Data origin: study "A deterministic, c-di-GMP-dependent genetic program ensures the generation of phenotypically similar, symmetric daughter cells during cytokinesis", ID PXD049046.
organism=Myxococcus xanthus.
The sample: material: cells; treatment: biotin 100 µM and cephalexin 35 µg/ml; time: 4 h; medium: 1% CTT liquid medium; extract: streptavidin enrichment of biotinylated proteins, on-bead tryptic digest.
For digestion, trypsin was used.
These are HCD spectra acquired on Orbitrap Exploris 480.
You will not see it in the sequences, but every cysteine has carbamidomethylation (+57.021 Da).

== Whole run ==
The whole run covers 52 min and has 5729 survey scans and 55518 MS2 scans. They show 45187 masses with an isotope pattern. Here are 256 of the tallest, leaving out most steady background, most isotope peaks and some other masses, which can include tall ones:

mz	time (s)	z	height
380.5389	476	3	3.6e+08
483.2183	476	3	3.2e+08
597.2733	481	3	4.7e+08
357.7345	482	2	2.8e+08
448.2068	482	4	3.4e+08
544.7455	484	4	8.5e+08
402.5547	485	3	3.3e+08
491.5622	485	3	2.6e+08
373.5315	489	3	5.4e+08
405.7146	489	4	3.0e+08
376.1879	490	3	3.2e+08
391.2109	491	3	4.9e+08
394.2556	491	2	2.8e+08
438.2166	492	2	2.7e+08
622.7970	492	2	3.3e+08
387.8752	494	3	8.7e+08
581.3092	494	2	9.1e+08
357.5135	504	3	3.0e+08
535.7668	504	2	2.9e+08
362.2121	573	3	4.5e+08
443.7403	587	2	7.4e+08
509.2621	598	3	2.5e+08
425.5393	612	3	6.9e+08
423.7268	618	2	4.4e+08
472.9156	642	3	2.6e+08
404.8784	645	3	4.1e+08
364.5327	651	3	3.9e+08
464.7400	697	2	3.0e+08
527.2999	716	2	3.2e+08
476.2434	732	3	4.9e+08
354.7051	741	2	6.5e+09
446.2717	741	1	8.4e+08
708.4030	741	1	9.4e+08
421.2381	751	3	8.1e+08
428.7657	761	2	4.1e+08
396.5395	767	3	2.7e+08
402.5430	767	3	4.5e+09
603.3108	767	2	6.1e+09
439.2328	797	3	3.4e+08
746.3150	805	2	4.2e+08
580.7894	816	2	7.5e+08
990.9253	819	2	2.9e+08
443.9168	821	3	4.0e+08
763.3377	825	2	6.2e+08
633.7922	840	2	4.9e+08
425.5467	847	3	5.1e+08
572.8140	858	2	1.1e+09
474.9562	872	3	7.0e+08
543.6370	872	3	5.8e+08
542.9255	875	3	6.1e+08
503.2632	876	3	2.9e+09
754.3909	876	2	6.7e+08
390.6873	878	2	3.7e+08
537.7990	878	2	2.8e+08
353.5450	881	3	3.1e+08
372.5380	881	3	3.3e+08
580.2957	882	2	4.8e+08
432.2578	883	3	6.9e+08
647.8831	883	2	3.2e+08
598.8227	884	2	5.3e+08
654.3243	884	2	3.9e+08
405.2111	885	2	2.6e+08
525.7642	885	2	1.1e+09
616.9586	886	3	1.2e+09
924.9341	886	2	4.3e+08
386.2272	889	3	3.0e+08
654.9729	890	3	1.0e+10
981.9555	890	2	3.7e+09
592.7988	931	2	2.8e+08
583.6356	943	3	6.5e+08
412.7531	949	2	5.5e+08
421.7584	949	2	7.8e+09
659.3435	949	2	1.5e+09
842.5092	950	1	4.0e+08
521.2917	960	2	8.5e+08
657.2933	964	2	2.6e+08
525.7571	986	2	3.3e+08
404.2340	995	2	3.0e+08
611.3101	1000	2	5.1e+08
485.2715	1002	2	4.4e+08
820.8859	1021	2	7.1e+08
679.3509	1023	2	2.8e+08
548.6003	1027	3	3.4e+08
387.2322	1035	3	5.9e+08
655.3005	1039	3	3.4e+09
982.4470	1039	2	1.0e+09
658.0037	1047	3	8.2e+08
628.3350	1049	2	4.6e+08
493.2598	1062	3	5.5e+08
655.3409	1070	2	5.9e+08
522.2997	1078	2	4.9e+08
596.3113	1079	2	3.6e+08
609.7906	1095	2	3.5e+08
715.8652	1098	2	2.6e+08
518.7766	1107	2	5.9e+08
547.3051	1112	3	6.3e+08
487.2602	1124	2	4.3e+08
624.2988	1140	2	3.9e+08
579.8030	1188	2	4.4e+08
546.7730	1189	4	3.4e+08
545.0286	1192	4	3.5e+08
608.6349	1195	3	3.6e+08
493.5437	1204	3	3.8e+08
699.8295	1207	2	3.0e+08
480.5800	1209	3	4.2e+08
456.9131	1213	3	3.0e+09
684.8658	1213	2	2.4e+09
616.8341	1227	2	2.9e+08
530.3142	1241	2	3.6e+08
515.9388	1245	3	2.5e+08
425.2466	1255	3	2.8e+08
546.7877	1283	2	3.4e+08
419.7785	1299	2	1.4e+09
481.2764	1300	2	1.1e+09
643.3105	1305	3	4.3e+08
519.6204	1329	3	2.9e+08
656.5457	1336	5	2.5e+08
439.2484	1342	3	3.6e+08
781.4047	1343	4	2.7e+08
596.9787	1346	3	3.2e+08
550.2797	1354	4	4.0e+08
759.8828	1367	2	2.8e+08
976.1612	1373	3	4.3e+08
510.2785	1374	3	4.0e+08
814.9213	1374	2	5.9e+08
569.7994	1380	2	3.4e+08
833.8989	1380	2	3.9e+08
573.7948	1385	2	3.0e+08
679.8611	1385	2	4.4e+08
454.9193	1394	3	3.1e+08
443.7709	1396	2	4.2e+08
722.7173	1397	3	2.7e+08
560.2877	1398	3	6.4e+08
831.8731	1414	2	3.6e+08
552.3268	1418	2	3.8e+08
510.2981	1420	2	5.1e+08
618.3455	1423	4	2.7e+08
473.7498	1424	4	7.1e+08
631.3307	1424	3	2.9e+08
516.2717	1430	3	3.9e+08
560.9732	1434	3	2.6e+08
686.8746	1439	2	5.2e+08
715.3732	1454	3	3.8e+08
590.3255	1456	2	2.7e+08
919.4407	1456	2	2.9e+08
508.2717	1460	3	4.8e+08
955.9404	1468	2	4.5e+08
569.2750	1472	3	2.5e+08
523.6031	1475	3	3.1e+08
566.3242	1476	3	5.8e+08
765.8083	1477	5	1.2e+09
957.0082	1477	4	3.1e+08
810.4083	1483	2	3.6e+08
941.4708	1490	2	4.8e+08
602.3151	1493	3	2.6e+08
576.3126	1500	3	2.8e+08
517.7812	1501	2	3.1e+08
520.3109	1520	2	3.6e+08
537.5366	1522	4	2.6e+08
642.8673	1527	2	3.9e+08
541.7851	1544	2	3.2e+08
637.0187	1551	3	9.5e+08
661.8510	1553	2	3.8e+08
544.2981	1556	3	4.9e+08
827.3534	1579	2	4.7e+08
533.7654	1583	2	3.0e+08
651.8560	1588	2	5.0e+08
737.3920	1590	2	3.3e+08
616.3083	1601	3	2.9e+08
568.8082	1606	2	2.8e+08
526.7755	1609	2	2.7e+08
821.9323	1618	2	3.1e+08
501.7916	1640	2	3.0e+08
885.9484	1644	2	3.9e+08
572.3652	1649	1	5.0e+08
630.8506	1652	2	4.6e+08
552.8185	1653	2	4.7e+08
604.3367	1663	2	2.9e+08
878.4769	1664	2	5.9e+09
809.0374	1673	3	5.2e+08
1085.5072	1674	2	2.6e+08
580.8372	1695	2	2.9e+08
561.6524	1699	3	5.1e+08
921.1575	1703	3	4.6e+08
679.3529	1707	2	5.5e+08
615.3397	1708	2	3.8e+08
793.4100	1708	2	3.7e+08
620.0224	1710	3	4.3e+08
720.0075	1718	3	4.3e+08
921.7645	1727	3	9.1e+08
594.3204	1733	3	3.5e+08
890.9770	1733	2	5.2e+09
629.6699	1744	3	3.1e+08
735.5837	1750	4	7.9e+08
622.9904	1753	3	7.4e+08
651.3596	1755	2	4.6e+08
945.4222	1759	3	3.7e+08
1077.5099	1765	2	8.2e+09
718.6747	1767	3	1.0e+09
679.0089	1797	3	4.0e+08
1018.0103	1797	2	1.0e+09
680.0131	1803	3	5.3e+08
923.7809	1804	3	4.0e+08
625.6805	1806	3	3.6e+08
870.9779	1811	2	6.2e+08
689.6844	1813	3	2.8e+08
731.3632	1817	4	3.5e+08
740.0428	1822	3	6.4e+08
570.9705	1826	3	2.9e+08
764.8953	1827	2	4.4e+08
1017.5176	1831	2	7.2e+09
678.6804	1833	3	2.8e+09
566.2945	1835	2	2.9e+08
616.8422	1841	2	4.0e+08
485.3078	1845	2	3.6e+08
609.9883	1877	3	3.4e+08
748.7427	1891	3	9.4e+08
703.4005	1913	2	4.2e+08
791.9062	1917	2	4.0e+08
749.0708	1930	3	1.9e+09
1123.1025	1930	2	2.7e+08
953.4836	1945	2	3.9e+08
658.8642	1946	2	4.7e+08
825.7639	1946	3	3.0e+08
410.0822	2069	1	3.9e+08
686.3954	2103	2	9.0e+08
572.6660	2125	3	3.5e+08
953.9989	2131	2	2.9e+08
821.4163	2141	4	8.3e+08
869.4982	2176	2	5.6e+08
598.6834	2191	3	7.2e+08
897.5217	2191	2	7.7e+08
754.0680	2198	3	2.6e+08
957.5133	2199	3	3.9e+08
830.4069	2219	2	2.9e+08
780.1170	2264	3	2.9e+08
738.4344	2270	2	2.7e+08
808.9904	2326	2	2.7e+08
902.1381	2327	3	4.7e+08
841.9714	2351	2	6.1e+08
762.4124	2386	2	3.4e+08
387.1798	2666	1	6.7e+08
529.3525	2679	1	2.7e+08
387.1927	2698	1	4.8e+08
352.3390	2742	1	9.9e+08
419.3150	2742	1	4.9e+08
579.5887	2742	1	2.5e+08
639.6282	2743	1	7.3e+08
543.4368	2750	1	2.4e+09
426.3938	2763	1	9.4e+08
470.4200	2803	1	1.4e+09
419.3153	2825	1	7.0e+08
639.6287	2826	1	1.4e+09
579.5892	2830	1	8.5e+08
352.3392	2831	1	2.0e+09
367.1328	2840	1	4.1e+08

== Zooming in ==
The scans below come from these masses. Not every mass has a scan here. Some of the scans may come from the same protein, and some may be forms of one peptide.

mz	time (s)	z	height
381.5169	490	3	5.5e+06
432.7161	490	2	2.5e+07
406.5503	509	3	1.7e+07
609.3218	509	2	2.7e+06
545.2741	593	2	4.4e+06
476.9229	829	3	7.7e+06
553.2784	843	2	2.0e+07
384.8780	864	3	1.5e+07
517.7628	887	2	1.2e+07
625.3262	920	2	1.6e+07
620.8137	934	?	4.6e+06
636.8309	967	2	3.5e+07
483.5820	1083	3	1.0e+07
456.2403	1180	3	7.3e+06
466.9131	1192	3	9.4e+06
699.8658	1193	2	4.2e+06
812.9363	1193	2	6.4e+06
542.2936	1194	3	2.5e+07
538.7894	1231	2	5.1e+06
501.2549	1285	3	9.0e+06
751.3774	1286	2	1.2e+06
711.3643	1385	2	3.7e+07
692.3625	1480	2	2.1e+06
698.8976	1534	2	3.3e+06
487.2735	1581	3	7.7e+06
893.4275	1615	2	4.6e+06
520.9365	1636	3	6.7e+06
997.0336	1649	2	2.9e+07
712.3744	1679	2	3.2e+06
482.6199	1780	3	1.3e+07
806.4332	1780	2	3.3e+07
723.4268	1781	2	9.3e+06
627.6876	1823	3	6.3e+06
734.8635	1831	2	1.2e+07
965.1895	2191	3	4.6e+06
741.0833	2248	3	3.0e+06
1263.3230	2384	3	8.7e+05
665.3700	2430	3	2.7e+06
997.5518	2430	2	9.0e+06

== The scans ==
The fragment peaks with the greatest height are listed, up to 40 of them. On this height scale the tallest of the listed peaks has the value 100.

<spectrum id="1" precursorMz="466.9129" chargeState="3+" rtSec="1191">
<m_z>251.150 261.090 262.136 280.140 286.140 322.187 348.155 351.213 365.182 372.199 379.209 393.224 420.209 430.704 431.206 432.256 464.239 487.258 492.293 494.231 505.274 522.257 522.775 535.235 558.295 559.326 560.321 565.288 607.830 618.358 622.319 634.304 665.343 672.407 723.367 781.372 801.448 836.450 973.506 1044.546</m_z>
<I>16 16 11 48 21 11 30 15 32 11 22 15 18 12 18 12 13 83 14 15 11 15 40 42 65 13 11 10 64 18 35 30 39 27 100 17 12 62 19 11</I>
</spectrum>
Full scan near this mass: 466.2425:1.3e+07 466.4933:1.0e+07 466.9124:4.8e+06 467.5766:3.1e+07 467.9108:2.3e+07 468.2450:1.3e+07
Ranking:
1) YKGGVLFVDSADK - 0.99
Protein: Carboxyl transferase domain protein (MXAN_3759, Q1D5Y2)
Marked peaks: y2 (262.136) | y4 (420.209) | b5-H2O (487.258) | b5 (505.274) | y5 (535.235) | b6 (618.358) | y6 (634.304) | y7 (781.372)

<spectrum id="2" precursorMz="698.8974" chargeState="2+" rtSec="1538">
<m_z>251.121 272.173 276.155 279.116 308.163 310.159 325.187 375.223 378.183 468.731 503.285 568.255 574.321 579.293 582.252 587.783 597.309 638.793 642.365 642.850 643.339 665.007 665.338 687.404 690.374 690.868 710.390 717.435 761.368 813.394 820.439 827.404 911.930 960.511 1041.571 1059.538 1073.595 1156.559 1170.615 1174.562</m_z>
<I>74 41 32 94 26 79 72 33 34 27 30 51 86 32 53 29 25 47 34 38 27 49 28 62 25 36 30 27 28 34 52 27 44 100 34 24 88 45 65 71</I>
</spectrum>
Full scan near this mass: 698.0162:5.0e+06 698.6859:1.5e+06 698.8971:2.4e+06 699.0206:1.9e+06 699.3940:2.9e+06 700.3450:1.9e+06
Ranking:
1) LLEK(bio)IAQVEK - 0.90
Protein: Carboxyl transferase domain protein (MXAN_3759, Q1D5Y2)
Marked peaks: y2 (276.155) | y3 (375.223) | y4 (503.285) | y5 (574.321) | int LEK(bio)-H2O (579.293) | int LEK(bio) (597.309) | y6 (687.404) | prec-NH3(2+) (690.374) | b4 (710.390) | y7 (1041.571) | y8 (1170.615)

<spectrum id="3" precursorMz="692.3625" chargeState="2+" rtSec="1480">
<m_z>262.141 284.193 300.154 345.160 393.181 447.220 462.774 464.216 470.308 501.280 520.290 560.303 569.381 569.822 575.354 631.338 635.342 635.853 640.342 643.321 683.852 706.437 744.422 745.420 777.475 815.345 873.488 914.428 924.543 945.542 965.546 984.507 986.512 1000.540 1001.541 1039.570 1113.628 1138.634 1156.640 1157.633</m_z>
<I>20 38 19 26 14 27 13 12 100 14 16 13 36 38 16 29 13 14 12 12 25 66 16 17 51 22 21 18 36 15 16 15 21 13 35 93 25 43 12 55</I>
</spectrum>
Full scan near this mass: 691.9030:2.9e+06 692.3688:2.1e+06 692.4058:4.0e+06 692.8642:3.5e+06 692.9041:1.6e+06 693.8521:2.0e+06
Ranking:
1) NMVDFAHVPVVR - 0.99
Protein: Phospho-2-dehydro-3-deoxyheptonate aldolase (MXAN_3219, Q1D7F5)
Marked peaks: b3 (345.160) | y8(2+) (462.774) | y4 (470.308) | y9(2+) (520.290) | y5 (569.381) | y10(2+) (569.822) | y11(2+) (635.342) | prec-NH3(2+) (683.852) | y6 (706.437) | y7 (777.475) | b7 (815.345) | b8 (914.428) | y8 (924.543) | y9 (1039.570) | y10 (1138.634)
Apparently also in the isolation window: ILGVQQIAIGGADK (2+), giving y2 (262.141) | y5 (447.220) | y6 (560.303) | y7 (631.338) | y8 (744.422) | y10 (1000.540) | y12 (1156.640)

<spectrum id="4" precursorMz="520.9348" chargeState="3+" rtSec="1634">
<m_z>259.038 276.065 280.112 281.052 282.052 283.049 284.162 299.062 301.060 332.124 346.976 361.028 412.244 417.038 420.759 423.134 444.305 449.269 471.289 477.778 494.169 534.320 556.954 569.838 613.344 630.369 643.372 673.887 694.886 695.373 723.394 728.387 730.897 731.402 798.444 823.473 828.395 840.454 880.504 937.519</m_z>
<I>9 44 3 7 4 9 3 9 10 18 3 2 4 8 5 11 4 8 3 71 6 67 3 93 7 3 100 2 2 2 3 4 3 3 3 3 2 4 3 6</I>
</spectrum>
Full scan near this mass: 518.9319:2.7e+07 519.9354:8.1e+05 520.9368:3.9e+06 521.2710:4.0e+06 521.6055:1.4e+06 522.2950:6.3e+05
Ranking:
1) DCFALGGPLGELRR - 0.99
Protein: Response regulator (MXAN_4260, Q1D4I8)
Marked peaks: b2 (276.065) | y7-NH3(2+) (412.244) | y7(2+) (420.759) | b3 (423.134) | y3 (444.305) | y8(2+) (449.269) | y9(2+) (477.778) | b4 (494.169) | y10(2+) (534.320) | y11(2+) (569.838) | y5-NH3 (613.344) | y5 (630.369) | y12(2+) (643.372) | y13(2+) (723.394) | y7-NH3 (823.473) | y8-NH3 (880.504) | y9-NH3 (937.519)

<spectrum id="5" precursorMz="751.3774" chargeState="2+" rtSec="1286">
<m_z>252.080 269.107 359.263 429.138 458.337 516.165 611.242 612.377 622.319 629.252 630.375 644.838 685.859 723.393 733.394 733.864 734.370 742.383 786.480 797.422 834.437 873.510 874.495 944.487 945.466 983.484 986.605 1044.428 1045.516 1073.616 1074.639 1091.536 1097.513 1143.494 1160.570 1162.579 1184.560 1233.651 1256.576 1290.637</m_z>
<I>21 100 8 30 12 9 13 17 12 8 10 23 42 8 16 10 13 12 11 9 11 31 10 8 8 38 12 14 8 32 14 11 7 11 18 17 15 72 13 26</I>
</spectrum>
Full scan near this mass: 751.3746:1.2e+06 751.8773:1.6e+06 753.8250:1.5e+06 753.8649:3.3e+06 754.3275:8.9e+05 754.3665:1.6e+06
Ranking:
1) MHCSISGVGDVLVK - 0.99
Protein: Carboxyl transferase domain protein (MXAN_3759, Q1D5Y2)
Marked peaks: b2 (269.107) | y3 (359.263) | b3 (429.138) | y4 (458.337) | b4 (516.165) | b5-H2O (611.242) | y6-H2O (612.377) | b5 (629.252) | y6 (630.375) | y13(2+) (685.859) | prec-H2O(2+) (742.383) | y8 (786.480) | y9 (873.510) | y10 (986.605) | b10 (1044.428) | y11 (1073.616) | b11 (1143.494) | y12 (1233.651) | b12 (1256.576)

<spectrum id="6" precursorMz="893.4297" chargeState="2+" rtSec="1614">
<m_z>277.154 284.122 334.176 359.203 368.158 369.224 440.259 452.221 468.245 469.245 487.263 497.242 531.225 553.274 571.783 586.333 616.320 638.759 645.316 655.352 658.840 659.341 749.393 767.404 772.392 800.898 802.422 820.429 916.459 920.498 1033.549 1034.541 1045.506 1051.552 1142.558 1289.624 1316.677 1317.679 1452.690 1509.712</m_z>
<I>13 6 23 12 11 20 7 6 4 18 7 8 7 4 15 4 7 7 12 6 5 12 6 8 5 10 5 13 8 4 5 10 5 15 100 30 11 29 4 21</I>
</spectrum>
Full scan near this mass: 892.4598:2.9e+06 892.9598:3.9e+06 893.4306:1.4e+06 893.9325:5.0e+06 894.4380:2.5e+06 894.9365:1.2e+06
Ranking:
1) YIGYFPENFSQAPPR - 0.99
Protein: Carboxyl transferase domain protein (MXAN_3759, Q1D5Y2)
Marked peaks: b2 (277.154) | b3 (334.176) | int GYF (368.158) | y3 (369.224) | y4 (440.259) | a4 (469.245) | b4 (497.242) | y10(2+) (571.783) | y11(2+) (645.316) | y6 (655.352) | y7 (802.422) | y8 (916.459) | y9 (1045.506) | y10 (1142.558) | y11 (1289.624) | y12 (1452.690) | y13 (1509.712)
Apparently also in the isolation window: ALGPEPWNVAYVQPSR (2+), giving y3 (359.203) | b5 (468.245) | y4 (487.263) | y5 (586.333) | y6 (749.393) | y7 (820.429) | y9 (1033.549) | y11 (1316.677)

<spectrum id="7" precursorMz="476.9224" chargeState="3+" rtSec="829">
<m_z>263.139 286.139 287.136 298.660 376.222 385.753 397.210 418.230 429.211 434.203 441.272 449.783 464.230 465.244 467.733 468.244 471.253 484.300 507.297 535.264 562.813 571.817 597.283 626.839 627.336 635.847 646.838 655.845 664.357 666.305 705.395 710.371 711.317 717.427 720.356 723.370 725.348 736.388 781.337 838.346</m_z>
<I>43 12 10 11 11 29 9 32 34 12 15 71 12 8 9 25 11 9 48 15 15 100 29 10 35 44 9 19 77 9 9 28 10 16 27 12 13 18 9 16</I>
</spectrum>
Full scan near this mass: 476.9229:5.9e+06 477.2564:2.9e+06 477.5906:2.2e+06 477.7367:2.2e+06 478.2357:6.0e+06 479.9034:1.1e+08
Ranking:
1) TGQEDQGVIGLRR - 0.99
Protein: Cyclic nucleotide-binding domain protein (MXAN_6249, Q1CYZ5)
Marked peaks: b3 (287.136) | y7(2+) (385.753) | y8-NH3(2+) (441.272) | y8(2+) (449.783) | prec-NH3(3+) (471.253) | y4-NH3 (484.300) | y9(2+) (507.297) | y10-H2O(2+) (562.813) | y10(2+) (571.817) | y11-H2O(2+) (626.839) | y11-NH3(2+) (627.336) | y11(2+) (635.847) | y12-NH3(2+) (655.845) | y12(2+) (664.357)

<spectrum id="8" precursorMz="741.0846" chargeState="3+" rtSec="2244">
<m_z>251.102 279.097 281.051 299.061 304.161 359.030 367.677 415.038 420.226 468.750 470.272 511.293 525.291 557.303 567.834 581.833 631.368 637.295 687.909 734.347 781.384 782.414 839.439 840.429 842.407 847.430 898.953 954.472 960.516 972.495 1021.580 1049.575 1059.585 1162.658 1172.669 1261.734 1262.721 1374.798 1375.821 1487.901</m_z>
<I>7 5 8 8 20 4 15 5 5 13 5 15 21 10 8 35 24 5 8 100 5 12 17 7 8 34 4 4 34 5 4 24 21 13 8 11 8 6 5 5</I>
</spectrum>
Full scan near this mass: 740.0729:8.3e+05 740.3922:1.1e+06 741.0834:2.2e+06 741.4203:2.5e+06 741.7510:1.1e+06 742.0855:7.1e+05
Ranking:
1) ARELSPQGPIIVLLPFADER - 0.99
Protein: Response regulator (MXAN_4260, Q1D4I8)
Marked peaks: y2 (304.161) | y6(2+) (367.677) | b8(2+) (420.226) | b9(2+) (468.750) | b4 (470.272) | b10(2+) (525.291) | b5 (557.303) | b11(2+) (581.833) | b12(2+) (631.368) | y5 (637.295) | b13(2+) (687.909) | y6 (734.347) | b7 (782.414) | b8 (839.439) | y7 (847.430) | y8 (960.516) | a10 (1021.580) | b10 (1049.575) | y9 (1059.585) | b11 (1162.658) | y10 (1172.669) | b12 (1261.734) | b14 (1487.901)

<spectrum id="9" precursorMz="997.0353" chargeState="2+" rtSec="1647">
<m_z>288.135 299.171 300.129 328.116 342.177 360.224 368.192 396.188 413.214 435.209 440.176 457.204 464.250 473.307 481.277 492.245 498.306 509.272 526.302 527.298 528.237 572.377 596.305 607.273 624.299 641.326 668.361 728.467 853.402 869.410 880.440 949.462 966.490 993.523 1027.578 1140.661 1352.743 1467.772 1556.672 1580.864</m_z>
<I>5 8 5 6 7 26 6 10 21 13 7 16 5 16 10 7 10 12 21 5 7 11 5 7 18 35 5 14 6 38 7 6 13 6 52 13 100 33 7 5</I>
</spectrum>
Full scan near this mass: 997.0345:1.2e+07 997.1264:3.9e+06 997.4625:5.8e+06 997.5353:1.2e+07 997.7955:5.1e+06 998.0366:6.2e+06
Ranking:
1) LANNLDPDLPSDGVVIGVGK - 0.99
Protein: Carboxyl transferase domain protein (MXAN_3759, Q1D5Y2)
Marked peaks: b3 (299.171) | int ANN (300.129) | int DPD (328.116) | int NNL (342.177) | y4 (360.224) | b4-NH3 (396.188) | b4 (413.214) | int NNLD (457.204) | y5 (473.307) | a5 (498.306) | b5-NH3 (509.272) | b5 (526.302) | y6 (572.377) | b6-NH3 (624.299) | b6 (641.326) | y14-NH3(2+) (668.361) | y8 (728.467) | b8 (853.402) | b9-NH3 (949.462) | b9 (966.490) | y11 (1027.578) | y12 (1140.661) | y14 (1352.743) | y15 (1467.772) | y16 (1580.864)

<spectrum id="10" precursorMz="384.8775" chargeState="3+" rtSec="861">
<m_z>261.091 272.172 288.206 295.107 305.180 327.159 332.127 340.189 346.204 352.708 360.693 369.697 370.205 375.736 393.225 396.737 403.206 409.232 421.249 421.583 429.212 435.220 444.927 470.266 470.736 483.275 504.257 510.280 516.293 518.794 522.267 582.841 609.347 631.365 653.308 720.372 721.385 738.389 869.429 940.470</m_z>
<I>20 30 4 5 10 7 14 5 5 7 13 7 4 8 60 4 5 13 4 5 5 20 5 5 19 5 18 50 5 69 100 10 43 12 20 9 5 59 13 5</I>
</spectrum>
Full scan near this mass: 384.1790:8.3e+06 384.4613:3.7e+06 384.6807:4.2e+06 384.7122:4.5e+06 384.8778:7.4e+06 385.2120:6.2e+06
Ranking:
1) VIAMEVTHPR - 0.99
Protein: Phospho-2-dehydro-3-deoxyheptonate aldolase (MXAN_3219, Q1D7F5)
Marked peaks: int ME (261.091) | y2 (272.172) | y5(2+) (305.180) | int AME (332.127) | y6-H2O(2+) (360.693) | y6(2+) (369.697) | y3 (409.232) | y7(2+) (435.220) | y8(2+) (470.736) | y4 (510.280) | y5 (609.347) | y6-H2O (720.372) | y6 (738.389) | y7 (869.429) | y8 (940.470)

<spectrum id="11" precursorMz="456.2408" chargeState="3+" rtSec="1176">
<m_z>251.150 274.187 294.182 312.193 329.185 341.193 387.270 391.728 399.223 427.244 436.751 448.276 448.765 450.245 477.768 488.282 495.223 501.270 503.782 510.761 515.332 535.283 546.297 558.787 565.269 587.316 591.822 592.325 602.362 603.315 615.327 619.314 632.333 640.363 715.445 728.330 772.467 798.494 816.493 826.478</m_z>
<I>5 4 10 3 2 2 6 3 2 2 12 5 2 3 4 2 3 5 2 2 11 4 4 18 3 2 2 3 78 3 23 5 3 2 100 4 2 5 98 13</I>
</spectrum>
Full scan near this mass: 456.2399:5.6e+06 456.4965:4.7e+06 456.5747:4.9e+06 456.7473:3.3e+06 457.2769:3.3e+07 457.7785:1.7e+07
Ranking:
1) HIDEIRDALER - 0.99
Protein: Phospho-2-dehydro-3-deoxyheptonate aldolase (MXAN_3219, Q1D7F5)
Marked peaks: b2 (251.150) | y7(2+) (436.751) | prec-H2O(3+) (450.245) | y4 (488.282) | b4 (495.223) | y8(2+) (501.270) | y9(2+) (558.787) | y5 (603.315) | y10(2+) (615.327)

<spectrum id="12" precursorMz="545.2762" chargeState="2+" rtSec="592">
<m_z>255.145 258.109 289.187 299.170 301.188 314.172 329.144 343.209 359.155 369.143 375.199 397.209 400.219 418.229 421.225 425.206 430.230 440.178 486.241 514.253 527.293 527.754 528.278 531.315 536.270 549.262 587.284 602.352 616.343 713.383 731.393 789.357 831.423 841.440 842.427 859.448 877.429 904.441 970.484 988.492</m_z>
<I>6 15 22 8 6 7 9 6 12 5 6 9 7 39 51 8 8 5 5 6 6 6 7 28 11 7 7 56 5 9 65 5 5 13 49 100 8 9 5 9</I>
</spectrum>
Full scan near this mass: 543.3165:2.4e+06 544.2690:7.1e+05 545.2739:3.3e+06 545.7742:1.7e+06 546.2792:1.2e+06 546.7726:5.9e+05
Ranking:
1) TEQEAIEAAK - 0.99
Protein: Carboxyl transferase domain protein (MXAN_3759, Q1D5Y2)
Marked peaks: int EQ (258.109) | y3 (289.187) | int EAI (314.172) | int QEA (329.144) | b3 (359.155) | y4-H2O (400.219) | y4 (418.229) | y8-H2O(2+) (421.225) | y8(2+) (430.230) | y9-NH3(2+) (486.241) | y5 (531.315) | prec-H2O(2+) (536.270) | y6 (602.352) | y7-H2O (713.383) | y7 (731.393) | y8-H2O (841.440) | y8-NH3 (842.427) | y8 (859.448) | y9-H2O (970.484) | y9 (988.492)

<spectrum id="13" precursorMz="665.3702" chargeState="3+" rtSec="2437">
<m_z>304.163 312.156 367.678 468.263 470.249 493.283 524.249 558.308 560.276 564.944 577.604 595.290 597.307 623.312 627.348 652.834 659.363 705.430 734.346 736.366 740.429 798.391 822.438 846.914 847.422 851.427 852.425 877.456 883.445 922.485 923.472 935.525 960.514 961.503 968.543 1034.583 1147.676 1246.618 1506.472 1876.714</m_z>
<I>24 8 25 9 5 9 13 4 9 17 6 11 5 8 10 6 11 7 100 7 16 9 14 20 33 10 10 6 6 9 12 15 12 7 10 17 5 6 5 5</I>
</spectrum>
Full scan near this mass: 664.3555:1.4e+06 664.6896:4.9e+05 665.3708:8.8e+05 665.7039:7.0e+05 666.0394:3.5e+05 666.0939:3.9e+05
Relative to scan 8, this peptide measures about 227.14 Da lighter. Shared peaks include that scan's y2, y6, y6(2+), y7 and y8. Moved by the same mass: that scan's b10 to 822.438 (b8 here), b11 to 935.525 (b9 here), b12 to 1034.583 (b10 here).
Ranking:
1) ELSPQGPIIVLLPFADER - 0.90
Protein: Response regulator (MXAN_4260, Q1D4I8)
Marked peaks: y2 (304.163) | b3-H2O (312.156) | y6(2+) (367.678) | prec-H2O(3+) (659.363) | y6 (734.346) | b8 (822.438) | y7 (847.422) | b9 (935.525) | y8 (960.514) | b10 (1034.583) | b11 (1147.676)

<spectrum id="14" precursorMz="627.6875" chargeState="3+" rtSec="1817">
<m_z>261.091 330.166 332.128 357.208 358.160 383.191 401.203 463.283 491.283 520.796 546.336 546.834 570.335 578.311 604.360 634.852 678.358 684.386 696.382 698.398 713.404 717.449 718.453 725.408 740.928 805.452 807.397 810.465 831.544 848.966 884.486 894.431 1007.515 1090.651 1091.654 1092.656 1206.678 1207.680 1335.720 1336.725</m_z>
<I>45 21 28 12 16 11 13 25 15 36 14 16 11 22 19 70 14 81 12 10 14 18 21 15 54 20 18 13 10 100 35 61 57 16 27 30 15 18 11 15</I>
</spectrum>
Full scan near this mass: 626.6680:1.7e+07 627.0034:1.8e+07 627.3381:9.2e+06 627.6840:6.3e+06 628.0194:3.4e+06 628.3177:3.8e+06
Ranking:
1) LASELVIDDIVPGDRLR - 0.99
Protein: Carboxyl transferase domain protein (MXAN_3759, Q1D5Y2)
Marked peaks: int SEL (330.166) | y6(2+) (357.208) | b4-H2O (383.191) | b4 (401.203) | y8(2+) (463.283) | y9(2+) (520.796) | y10(2+) (578.311) | y11(2+) (634.852) | y12(2+) (684.386) | y6-NH3 (696.382) | y6 (713.404) | y13(2+) (740.928) | y14(2+) (805.452) | y15(2+) (848.966) | y16(2+) (884.486)
Apparently also in the isolation window: MEAVLEDPYILISEKK (3+), giving b2 (261.091) | b3 (332.128) | y4 (491.283) | y6 (717.449) | y9 (1090.651)

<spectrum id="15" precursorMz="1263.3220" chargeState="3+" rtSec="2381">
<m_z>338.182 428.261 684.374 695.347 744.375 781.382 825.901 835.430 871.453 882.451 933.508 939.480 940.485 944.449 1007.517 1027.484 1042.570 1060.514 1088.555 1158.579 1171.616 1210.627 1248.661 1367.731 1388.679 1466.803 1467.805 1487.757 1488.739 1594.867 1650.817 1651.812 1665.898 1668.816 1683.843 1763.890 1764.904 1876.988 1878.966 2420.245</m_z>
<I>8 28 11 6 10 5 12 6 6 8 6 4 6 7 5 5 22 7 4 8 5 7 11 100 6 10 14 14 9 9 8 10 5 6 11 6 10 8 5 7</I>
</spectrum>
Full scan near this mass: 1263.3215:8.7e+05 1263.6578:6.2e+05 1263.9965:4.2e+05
Ranking:
1) THVIGGSEYTITEVYLLGSTAQVPVEPFEQIPGVR isolated at M+1 - 0.90
Protein: Phospho-2-dehydro-3-deoxyheptonate aldolase (MXAN_3219, Q1D7F5)
Marked peaks: b3 (338.182) | y4 (428.261) | y12(2+) (684.374) | b14(2+) (744.375) | b8 (781.382) | b15(2+) (825.901) | b16(2+) (882.451) | b9 (944.449) | b10-H2O (1027.484) | y9 (1042.570) | b11 (1158.579) | y10 (1171.616) | b23(2+) (1210.627) | y12 (1367.731) | b13 (1388.679) | y13 (1466.803) | y13 isotope (1467.805) | b14 (1487.757) | y14 (1594.867) | b15 (1650.817) | b15 isotope (1651.812) | y15 (1665.898) | b16 (1763.890) | b16 isotope (1764.904) | b17 (1876.988) | b23 (2420.245)

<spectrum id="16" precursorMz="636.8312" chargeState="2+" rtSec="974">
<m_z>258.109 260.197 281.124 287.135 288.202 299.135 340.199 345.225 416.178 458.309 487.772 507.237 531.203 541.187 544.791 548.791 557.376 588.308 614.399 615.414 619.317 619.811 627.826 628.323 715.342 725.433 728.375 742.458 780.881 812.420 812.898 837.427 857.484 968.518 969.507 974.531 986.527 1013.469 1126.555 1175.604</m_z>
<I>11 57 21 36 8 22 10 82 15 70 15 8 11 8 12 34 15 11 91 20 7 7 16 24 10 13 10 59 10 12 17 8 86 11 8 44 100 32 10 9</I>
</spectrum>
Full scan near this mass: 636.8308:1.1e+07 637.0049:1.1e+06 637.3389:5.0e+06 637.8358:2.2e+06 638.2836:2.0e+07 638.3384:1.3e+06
Ranking:
1) TGQEDQGVIGLR - 0.99
Protein: Cyclic nucleotide-binding domain protein (MXAN_6249, Q1CYZ5)
Marked peaks: int QE (258.109) | b3 (287.135) | y2 (288.202) | y3 (345.225) | b4 (416.178) | y4 (458.309) | b5 (531.203) | y10-H2O(2+) (548.791) | y5 (557.376) | y6 (614.399) | prec-H2O(2+) (627.826) | prec-NH3(2+) (628.323) | y7-NH3 (725.433) | y7 (742.458) | y8 (857.484) | y9-H2O (968.518) | y9-NH3 (969.507) | y9 (986.527)

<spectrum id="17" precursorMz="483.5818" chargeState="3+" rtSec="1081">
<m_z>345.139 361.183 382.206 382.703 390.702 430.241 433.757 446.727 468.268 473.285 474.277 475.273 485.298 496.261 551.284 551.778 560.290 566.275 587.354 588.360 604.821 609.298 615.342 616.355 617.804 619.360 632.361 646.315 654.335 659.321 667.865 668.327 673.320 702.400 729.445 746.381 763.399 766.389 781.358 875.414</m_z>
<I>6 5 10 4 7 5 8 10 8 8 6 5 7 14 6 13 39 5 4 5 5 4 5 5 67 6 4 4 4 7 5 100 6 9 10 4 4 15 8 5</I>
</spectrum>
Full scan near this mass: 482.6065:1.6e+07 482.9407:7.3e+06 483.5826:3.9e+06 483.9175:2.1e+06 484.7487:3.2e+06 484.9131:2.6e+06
Ranking:
1) ITDQVEMFPGRR - 0.99
Protein: Carboxyl transferase domain protein (MXAN_3759, Q1D5Y2)
Marked peaks: int TDQ (345.139) | y6(2+) (382.206) | y7(2+) (446.727) | y4-NH3 (468.268) | y4 (485.298) | y8(2+) (496.261) | y9-H2O(2+) (551.284) | y9-NH3(2+) (551.778) | y9(2+) (560.290) | y5-NH3 (615.342) | y10(2+) (617.804) | y5 (632.361) | y11-H2O(2+) (659.321) | y11(2+) (668.327) | y6-NH3 (746.381) | y6 (763.399) | y7-NH3 (875.414)

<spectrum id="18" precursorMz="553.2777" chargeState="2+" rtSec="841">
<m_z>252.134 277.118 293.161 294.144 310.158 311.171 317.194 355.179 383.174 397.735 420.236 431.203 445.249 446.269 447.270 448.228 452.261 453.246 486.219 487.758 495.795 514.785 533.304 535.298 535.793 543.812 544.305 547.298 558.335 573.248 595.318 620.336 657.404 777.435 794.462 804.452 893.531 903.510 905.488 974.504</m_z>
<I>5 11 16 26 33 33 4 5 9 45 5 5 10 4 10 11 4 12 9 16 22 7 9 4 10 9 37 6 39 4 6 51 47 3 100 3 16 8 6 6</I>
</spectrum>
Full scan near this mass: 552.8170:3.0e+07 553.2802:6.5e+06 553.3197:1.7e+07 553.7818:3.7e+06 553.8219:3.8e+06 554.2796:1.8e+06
Ranking:
1) MK(bio)SSSIAR - 0.40
Protein: Response regulator (MXAN_4260, Q1D4I8), if the peptide is right
Marked peaks: y4 (446.269) | b2 (486.219) | y7(2+) (487.758) | y5 (533.304) | b3 (573.248) | y6 (620.336) | y7 (974.504)

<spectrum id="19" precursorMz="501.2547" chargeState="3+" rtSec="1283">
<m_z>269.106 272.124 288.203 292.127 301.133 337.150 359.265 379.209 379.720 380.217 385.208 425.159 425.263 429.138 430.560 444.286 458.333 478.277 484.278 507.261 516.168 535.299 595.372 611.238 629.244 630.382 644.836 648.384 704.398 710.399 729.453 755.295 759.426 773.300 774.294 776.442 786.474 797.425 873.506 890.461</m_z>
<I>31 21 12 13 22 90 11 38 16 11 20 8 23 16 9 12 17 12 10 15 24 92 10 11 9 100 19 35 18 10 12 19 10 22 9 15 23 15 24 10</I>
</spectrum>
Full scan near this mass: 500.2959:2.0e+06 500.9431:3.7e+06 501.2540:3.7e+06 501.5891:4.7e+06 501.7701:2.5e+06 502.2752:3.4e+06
Same neutral mass as scan 5, at another charge and at about the same time. Shared peaks include scan 5's b3, b4, b5, y3, y4, y6, y8 and y9.
Ranking:
1) MHCSISGVGDVLVK - 0.99
Protein: Carboxyl transferase domain protein (MXAN_3759, Q1D5Y2)
Marked peaks: b2 (269.106) | int VGD (272.124) | y3 (359.265) | int GDVL (385.208) | b3 (429.138) | y4 (458.333) | b4 (516.168) | b5-H2O (611.238) | b5 (629.244) | y6 (630.382) | y7 (729.453) | b7-H2O (755.295) | b7 (773.300) | y8 (786.474) | y9 (873.506)
Apparently also in the isolation window: VLKDTFSDAVHLR (3+), giving y2 (288.203) | y3 (425.263) | b6 (704.398) | y6 (710.399) | y7 (797.425)

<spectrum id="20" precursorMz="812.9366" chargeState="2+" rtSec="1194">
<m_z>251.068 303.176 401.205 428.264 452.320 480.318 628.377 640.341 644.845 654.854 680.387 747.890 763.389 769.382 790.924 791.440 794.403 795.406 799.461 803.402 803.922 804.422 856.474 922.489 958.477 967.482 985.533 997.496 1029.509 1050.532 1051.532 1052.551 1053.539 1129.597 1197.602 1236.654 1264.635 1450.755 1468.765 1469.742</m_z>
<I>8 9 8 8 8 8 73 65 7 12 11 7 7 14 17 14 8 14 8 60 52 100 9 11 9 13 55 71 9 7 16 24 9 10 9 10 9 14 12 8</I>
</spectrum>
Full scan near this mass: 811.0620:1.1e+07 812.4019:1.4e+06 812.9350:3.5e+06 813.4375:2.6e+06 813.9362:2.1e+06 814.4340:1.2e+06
Ranking:
1) RTGLPDEVEPGLSVR - 0.99
Protein: Cyclic nucleotide-binding domain protein (MXAN_6249, Q1CYZ5)
Marked peaks: b4 (428.264) | y6 (628.377) | b6 (640.341) | b7 (769.382) | prec-H2O(2+) (803.922) | prec-NH3(2+) (804.422) | y9 (985.533) | b9 (997.496) | y11 (1197.602) | a12 (1236.654) | b12 (1264.635) | b14 (1450.755) | y14 (1468.765)

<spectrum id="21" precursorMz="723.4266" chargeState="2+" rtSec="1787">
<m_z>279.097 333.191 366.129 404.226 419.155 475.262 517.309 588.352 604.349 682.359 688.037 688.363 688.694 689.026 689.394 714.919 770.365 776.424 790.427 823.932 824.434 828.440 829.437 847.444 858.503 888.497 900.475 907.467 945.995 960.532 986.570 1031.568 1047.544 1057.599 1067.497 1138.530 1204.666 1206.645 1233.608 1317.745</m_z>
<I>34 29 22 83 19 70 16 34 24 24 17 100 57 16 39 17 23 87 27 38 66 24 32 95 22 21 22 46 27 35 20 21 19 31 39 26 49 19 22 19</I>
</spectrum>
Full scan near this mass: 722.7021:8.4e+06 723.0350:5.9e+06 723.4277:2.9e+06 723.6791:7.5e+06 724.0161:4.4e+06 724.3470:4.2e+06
Ranking:
1) KLFAQELVTGLAR - 0.90
Protein: Carboxyl transferase domain protein (MXAN_3759, Q1D5Y2)
Marked peaks: y5 (517.309) | b5 (588.352) | prec-NH3(2+) (714.919) | y8 (858.503) | y9 (986.570) | y10 (1057.599) | y11 (1204.666) | y12 (1317.745)
Apparently also in the isolation window: IQDTTAASLEACMSTIAGTAR (3+), giving y4 (404.226) | y5 (475.262) | y7 (689.394) | y8 (776.424) | y9 (907.467) | y10 (1067.497) | y11 (1138.530)

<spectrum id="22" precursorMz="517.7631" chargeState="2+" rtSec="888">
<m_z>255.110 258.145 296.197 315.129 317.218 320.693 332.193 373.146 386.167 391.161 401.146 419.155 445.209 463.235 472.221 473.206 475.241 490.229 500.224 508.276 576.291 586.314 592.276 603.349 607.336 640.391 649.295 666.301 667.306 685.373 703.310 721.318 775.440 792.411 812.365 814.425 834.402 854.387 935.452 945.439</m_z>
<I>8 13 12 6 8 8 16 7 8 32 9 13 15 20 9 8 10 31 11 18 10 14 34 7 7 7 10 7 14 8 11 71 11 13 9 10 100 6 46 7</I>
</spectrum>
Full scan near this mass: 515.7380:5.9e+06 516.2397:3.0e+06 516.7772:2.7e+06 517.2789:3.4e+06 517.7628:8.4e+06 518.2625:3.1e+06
Ranking:
1) VTLEEMGGAK - 0.99
Protein: Carboxyl transferase domain protein (MXAN_3759, Q1D5Y2)
Marked peaks: y3-NH3 (258.145) | b3-H2O (296.197) | y4 (332.193) | y5 (463.235) | y6 (592.276) | y7-H2O (703.310) | y7 (721.318) | y8 (834.402) | y9 (935.452)

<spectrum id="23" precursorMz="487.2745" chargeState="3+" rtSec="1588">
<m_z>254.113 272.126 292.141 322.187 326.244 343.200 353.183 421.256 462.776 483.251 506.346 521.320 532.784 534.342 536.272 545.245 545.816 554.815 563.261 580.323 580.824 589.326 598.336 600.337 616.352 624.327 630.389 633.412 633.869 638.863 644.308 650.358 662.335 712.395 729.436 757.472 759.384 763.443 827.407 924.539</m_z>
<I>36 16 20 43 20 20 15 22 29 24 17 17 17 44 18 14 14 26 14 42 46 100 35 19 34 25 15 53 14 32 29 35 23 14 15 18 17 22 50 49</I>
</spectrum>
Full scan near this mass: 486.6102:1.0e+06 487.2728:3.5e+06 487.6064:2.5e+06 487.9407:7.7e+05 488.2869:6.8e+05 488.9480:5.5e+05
Ranking:
1) VLLAHVPGHPSSVF - 0.99
Protein: Response regulator (MXAN_4260, Q1D4I8)
Marked peaks: int PSS-H2O (254.113) | int PSS (272.126) | int PGH (292.141) | int LAH (322.187) | b3 (326.244) | int LAHV (421.256) | b9(2+) (462.776) | a5 (506.346) | b5 (534.342) | y5 (536.272) | b11-H2O(2+) (545.816) | b11(2+) (554.815) | int PGHPSS (563.261) | b12-H2O(2+) (589.326) | b12(2+) (598.336) | y12(2+) (624.327) | b6 (633.412) | b13-H2O(2+) (638.863) | y8 (827.407) | b9 (924.539)

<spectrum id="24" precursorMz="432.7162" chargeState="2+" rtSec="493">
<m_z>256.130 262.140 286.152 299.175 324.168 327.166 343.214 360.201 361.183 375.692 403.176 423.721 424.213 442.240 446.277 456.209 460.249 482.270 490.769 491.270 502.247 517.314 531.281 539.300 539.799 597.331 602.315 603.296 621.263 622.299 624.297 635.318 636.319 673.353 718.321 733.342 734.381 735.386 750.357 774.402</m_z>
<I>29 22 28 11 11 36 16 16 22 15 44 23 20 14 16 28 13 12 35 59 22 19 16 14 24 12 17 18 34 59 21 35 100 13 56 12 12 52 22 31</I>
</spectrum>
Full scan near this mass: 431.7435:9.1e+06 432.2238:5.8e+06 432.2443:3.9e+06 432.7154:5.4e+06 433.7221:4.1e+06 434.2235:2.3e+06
Ranking:
1) RMDVTDK - 0.98
Protein: Cyclic nucleotide-binding domain protein (MXAN_6249, Q1CYZ5)
Marked peaks: y2 (262.140) | b3 (403.176) | b4 (502.247) | b5 (603.296) | b6 (718.321)

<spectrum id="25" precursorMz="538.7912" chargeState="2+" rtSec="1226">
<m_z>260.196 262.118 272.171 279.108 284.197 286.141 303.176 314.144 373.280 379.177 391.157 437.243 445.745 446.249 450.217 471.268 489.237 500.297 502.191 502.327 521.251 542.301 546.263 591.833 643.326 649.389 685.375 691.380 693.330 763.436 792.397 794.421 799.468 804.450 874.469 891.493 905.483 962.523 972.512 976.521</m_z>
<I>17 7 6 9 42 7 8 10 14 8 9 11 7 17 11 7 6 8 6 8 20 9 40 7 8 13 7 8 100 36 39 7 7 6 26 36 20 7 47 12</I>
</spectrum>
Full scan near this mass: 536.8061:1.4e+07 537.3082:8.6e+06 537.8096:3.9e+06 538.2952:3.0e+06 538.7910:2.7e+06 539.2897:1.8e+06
Ranking:
1) NAQNFELLK - 0.99
Protein: Phospho-2-dehydro-3-deoxyheptonate aldolase (MXAN_3219, Q1D7F5)
Marked peaks: y2 (260.196) | b3 (314.144) | y3 (373.280) | y7-H2O(2+) (437.243) | y7(2+) (446.249) | y4 (502.327) | y5 (649.389) | y6 (763.436) | y7-NH3 (874.469) | y7 (891.493) | y8 (962.523)
Apparently also in the isolation window: VALVFGGEQR (2+), giving b3 (284.197) | y2 (303.176) | y4 (489.237) | y5 (546.263) | y6 (693.330) | y7 (792.397) | y8 (905.483) | y9 (976.521)

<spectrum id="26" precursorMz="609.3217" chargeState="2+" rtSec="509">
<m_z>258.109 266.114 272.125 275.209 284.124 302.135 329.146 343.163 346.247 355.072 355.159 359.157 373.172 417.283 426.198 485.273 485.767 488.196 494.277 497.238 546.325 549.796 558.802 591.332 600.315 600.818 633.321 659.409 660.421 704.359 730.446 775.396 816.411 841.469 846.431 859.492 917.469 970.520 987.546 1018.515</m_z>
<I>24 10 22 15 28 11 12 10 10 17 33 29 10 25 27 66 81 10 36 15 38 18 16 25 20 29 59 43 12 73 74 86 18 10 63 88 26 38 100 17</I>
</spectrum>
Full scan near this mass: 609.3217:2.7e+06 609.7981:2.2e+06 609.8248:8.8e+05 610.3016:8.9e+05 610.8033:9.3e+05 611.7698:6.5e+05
Against scan 12, the neutral mass is about 128.09 Da heavier. Shared peaks include that scan's b3. Shifted by that mass: scan 12's y3 to 417.283 (y4 here), y4 to 546.325 (y5 here), y5 to 659.409 (y6 here), y6 to 730.446 (y7 here), y7 to 859.492 (y8 here).
Ranking:
1) TEQEAIEAAKK - 0.99
Protein: Carboxyl transferase domain protein (MXAN_3759, Q1D5Y2)
Marked peaks: int EQ (258.109) | int EAA (272.125) | y2 (275.209) | int QEA (329.146) | y3 (346.247) | b3 (359.157) | y4 (417.283) | y9-H2O(2+) (485.273) | y9-NH3(2+) (485.767) | b4 (488.196) | y9(2+) (494.277) | y5 (546.325) | y10-H2O(2+) (549.796) | y10(2+) (558.802) | prec-H2O(2+) (600.315) | prec-NH3(2+) (600.818) | y6 (659.409) | y7 (730.446) | y8-H2O (841.469) | y8 (859.492) | y9-NH3 (970.520) | y9 (987.546)
Apparently also in the isolation window: EATAAAAGAAEASK (2+), giving b3 (302.135) | b4 (373.172) | y7 (633.321) | y8 (704.359) | y9 (775.396) | y10 (846.431) | y11 (917.469) | y12 (1018.515)

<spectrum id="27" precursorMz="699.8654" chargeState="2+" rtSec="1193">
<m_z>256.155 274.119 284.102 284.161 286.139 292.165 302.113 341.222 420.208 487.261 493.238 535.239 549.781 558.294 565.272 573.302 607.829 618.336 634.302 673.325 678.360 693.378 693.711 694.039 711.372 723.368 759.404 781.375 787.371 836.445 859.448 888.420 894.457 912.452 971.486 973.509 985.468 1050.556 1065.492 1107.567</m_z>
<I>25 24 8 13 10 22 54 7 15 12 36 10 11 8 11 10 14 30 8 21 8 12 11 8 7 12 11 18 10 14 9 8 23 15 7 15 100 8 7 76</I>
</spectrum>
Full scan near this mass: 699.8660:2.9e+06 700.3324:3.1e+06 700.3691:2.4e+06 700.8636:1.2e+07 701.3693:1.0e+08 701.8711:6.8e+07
The same neutral mass as scan 1, in a different charge state and at about the same time. Shared peaks include that scan's y4, y5, y6 and y7.
Ranking:
1) YKGGVLFVDSADK - 0.99
Protein: Carboxyl transferase domain protein (MXAN_3759, Q1D5Y2)
Marked peaks: b2 (292.165) | y4 (420.208) | b5-H2O (487.261) | y5 (535.239) | y12(2+) (618.336) | y6 (634.302) | y7 (781.375) | y8 (894.457) | y10 (1050.556) | y11 (1107.567)

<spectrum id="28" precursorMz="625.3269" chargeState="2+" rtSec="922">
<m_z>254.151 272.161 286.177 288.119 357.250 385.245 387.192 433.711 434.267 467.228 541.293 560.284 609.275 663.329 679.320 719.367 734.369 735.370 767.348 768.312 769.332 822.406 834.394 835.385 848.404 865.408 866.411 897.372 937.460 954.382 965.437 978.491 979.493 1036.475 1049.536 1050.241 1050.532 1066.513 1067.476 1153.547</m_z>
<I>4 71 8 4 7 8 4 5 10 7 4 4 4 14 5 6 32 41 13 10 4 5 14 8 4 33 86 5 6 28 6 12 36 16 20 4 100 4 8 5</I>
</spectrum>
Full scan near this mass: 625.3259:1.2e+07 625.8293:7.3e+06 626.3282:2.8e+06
Ranking:
1) TVAIMANDSTVK - 0.99
Protein: Carboxyl transferase domain protein (MXAN_3759, Q1D5Y2)
Marked peaks: b3-H2O (254.151) | b3 (272.161) | a4 (357.250) | b4 (385.245) | y4 (434.267) | y6 (663.329) | y7 (734.369) | y8 (865.408) | y9 (978.491) | y10 (1049.536)
Apparently also in the isolation window: TIAMDSTEGLGR (2+), giving b3 (286.177) | y7 (719.367) | y8 (834.394) | y9 (965.437) | y10 (1036.475)

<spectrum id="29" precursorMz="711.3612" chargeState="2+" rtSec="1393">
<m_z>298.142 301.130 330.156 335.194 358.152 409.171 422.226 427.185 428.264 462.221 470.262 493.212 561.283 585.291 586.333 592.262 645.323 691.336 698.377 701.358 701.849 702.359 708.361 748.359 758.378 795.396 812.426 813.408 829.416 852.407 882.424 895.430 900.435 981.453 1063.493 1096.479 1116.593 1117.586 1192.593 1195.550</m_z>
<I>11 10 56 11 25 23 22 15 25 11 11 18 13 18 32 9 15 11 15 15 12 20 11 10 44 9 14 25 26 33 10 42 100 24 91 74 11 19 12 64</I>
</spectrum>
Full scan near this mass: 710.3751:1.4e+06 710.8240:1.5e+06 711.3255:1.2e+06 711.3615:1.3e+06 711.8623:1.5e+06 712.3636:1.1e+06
Ranking:
1) LLVDEGSFVEDAK - 0.99
Protein: Carboxyl transferase domain protein (MXAN_3759, Q1D5Y2)
Marked peaks: y4 (462.221) | y5 (561.283) | y6-NH3 (691.336) | prec-H2O(2+) (702.359) | y6 (708.361) | y7 (795.396) | y8 (852.407) | y9 (981.453) | y10 (1096.479) | y11 (1195.550)
Apparently also in the isolation window: VTDEFVKPTVLAAGDGTPVGR (3+), giving y4 (428.264) | y6 (586.333) | b5 (592.262) | y7 (701.358) | y8 (758.378) | y9 (829.416) | b10 (1116.593)

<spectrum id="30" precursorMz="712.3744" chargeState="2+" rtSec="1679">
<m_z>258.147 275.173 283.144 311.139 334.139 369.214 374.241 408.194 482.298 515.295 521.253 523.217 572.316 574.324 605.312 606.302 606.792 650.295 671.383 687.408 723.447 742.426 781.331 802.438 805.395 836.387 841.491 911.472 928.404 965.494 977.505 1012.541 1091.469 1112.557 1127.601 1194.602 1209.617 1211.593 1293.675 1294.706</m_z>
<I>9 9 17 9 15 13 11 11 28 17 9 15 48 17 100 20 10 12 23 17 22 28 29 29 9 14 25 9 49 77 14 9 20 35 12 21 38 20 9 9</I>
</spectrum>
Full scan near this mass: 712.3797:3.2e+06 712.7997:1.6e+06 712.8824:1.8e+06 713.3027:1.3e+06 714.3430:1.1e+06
Ranking:
1) LTPFYDLAEVQK - 0.99
Protein: Peptidase M20 (BHS09_01230, A0AAE6KQ81)
Marked peaks: y2-NH3 (258.147) | y2 (275.173) | y3 (374.241) | int PFY (408.194) | int PFYD (523.217) | y5 (574.324) | y10(2+) (605.312) | y6 (687.408) | y7 (802.438) | y8 (965.494) | y9 (1112.557) | y10 (1209.617)

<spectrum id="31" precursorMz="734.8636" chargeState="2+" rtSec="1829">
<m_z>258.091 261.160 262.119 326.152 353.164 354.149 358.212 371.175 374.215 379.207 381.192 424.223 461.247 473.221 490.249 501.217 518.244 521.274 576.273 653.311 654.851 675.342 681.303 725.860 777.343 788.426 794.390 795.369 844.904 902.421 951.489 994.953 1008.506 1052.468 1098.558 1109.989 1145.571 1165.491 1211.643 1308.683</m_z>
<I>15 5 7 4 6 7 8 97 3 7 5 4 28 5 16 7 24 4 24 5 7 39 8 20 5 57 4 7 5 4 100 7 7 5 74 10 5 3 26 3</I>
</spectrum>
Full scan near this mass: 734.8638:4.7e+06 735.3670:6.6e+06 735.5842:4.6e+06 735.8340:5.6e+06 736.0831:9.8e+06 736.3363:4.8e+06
Ranking:
1) CPLFYLVDSAGAR - 0.99
Protein: Carboxyl transferase domain protein (MXAN_3759, Q1D5Y2)
Marked peaks: b2 (258.091) | int LF (261.160) | b3-H2O (353.164) | int PLF (358.212) | b3 (371.175) | y4 (374.215) | int LFY (424.223) | y5 (461.247) | a4 (490.249) | b4 (518.244) | int PLFY (521.274) | y6 (576.273) | a5 (653.311) | y12(2+) (654.851) | y7 (675.342) | b5 (681.303) | prec-H2O(2+) (725.860) | y8 (788.426) | b6 (794.390) | y9 (951.489) | y10 (1098.558) | y11 (1211.643) | y12 (1308.683)
Apparently also in the isolation window: GFGFIAQDDGGADVFCHHTAIQTDGFR (4+), giving b3 (262.119) | y3 (379.207) | y9 (1008.506) | y10 (1145.571)

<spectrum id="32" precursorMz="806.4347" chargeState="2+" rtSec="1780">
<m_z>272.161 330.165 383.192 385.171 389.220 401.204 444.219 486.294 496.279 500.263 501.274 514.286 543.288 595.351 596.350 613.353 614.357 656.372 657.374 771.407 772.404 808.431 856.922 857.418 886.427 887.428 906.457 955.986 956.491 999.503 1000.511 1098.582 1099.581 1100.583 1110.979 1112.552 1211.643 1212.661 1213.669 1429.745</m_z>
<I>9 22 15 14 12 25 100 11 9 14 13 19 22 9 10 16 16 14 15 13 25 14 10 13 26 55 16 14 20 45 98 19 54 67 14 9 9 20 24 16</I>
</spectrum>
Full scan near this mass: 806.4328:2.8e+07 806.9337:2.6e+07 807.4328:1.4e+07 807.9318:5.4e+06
Compared with scan 14, this peptide measures about 269.19 Da lighter. The peaks in common include that scan's b4. Moved by the same mass, divided by the ion's charge: that scan's y6 to 444.219 (y4 here), y11(2+) to 500.263 (y9(2+) here).
Ranking:
1) LASELVIDDIVPGDR - 0.99
Protein: Carboxyl transferase domain protein (MXAN_3759, Q1D5Y2)
Marked peaks: b3 (272.161) | int SEL (330.165) | b4-H2O (383.192) | b4 (401.204) | y4 (444.219) | a5 (486.294) | b5-H2O (496.279) | y9(2+) (500.263) | b5 (514.286) | y5 (543.288) | b6-H2O (595.351) | b6 (613.353) | y6 (656.372) | y7 (771.407) | y8 (886.427) | b9 (956.491) | y9 (999.503) | y10 (1098.582) | y11 (1211.643)

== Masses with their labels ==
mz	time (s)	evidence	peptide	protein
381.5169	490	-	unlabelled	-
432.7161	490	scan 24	RMDVTDK	Cyclic nucleotide-binding domain protein (Q1CYZ5)
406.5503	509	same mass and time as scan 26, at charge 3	TEQEAIEAAKK	Carboxyl transferase domain protein (Q1D5Y2)
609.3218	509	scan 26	TEQEAIEAAKK	Carboxyl transferase domain protein (Q1D5Y2)
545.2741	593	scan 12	TEQEAIEAAK	Carboxyl transferase domain protein (Q1D5Y2)
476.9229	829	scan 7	TGQEDQGVIGLRR	Cyclic nucleotide-binding domain protein (Q1CYZ5)
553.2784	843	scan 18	MK(bio)SSSIAR (only a guess)	Response regulator (Q1D4I8), if the peptide is right
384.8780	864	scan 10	VIAMEVTHPR	Phospho-2-dehydro-3-deoxyheptonate aldolase (Q1D7F5)
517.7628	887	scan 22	VTLEEMGGAK	Carboxyl transferase domain protein (Q1D5Y2)
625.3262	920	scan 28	TVAIMANDSTVK	Carboxyl transferase domain protein (Q1D5Y2)
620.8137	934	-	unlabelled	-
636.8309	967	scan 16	TGQEDQGVIGLR	Cyclic nucleotide-binding domain protein (Q1CYZ5)
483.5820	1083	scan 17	ITDQVEMFPGRR	Carboxyl transferase domain protein (Q1D5Y2)
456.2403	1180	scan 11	HIDEIRDALER	Phospho-2-dehydro-3-deoxyheptonate aldolase (Q1D7F5)
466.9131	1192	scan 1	YKGGVLFVDSADK	Carboxyl transferase domain protein (Q1D5Y2)
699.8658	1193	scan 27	YKGGVLFVDSADK	Carboxyl transferase domain protein (Q1D5Y2)
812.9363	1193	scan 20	RTGLPDEVEPGLSVR	Cyclic nucleotide-binding domain protein (Q1CYZ5)
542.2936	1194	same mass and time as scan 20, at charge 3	RTGLPDEVEPGLSVR	Cyclic nucleotide-binding domain protein (Q1CYZ5)
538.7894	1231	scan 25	NAQNFELLK	Phospho-2-dehydro-3-deoxyheptonate aldolase (Q1D7F5)
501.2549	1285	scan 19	MHCSISGVGDVLVK	Carboxyl transferase domain protein (Q1D5Y2)
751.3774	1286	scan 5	MHCSISGVGDVLVK	Carboxyl transferase domain protein (Q1D5Y2)
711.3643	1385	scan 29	LLVDEGSFVEDAK	Carboxyl transferase domain protein (Q1D5Y2)
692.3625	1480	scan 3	NMVDFAHVPVVR	Phospho-2-dehydro-3-deoxyheptonate aldolase (Q1D7F5)
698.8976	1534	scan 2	LLEK(bio)IAQVEK	Carboxyl transferase domain protein (Q1D5Y2)
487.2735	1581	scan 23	VLLAHVPGHPSSVF	Response regulator (Q1D4I8)
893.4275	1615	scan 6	YIGYFPENFSQAPPR	Carboxyl transferase domain protein (Q1D5Y2)
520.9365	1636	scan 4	DCFALGGPLGELRR	Response regulator (Q1D4I8)
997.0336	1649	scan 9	LANNLDPDLPSDGVVIGVGK	Carboxyl transferase domain protein (Q1D5Y2)
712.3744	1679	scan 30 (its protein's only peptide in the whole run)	LTPFYDLAEVQK	Peptidase M20 (A0AAE6KQ81) (rests on one peptide)
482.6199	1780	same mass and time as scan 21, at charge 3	KLFAQELVTGLAR	Carboxyl transferase domain protein (Q1D5Y2)
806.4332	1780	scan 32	LASELVIDDIVPGDR	Carboxyl transferase domain protein (Q1D5Y2)
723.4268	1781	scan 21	KLFAQELVTGLAR	Carboxyl transferase domain protein (Q1D5Y2)
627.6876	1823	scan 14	LASELVIDDIVPGDRLR	Carboxyl transferase domain protein (Q1D5Y2)
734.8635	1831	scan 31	CPLFYLVDSAGAR	Carboxyl transferase domain protein (Q1D5Y2)
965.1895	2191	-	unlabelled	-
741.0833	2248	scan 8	ARELSPQGPIIVLLPFADER	Response regulator (Q1D4I8)
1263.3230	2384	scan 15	THVIGGSEYTITEVYLLGSTAQVPVEPFEQIPGVR isolated at M+1	Phospho-2-dehydro-3-deoxyheptonate aldolase (Q1D7F5)
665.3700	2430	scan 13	ELSPQGPIIVLLPFADER	Response regulator (Q1D4I8)
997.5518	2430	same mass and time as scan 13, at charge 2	ELSPQGPIIVLLPFADER	Response regulator (Q1D4I8)

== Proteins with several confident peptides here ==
- Scans 1, 2, 5, 6, 9, 12, 14, 17, 19, 21, 22, 26, 27, 28, 29, 31 and 32: 15 peptides of Carboxyl transferase domain protein (MXAN_3759, Q1D5Y2). These scans cover residues 11-20, 44-76, 81-92, 116-140, 205-254, 299-311, 326-338 and 470-486 of its 513 residues.
- Scans 3, 10, 11, 15 and 25: 5 peptides of Phospho-2-dehydro-3-deoxyheptonate aldolase (MXAN_3219, Q1D7F5). These scans cover residues 31-65, 167-187, 202-210 and 265-276 of its 372 residues.
- Scans 4, 8, 13 and 23: 4 peptides of Response regulator (MXAN_4260, Q1D4I8). These scans cover residues 63-82 and 94-121 of its 137 residues. Scan 18 may belong here too.
- Scans 7, 16, 20 and 24: 4 peptides of Cyclic nucleotide-binding domain protein (MXAN_6249, Q1CYZ5). These scans cover residues 401-434 of its 465 residues.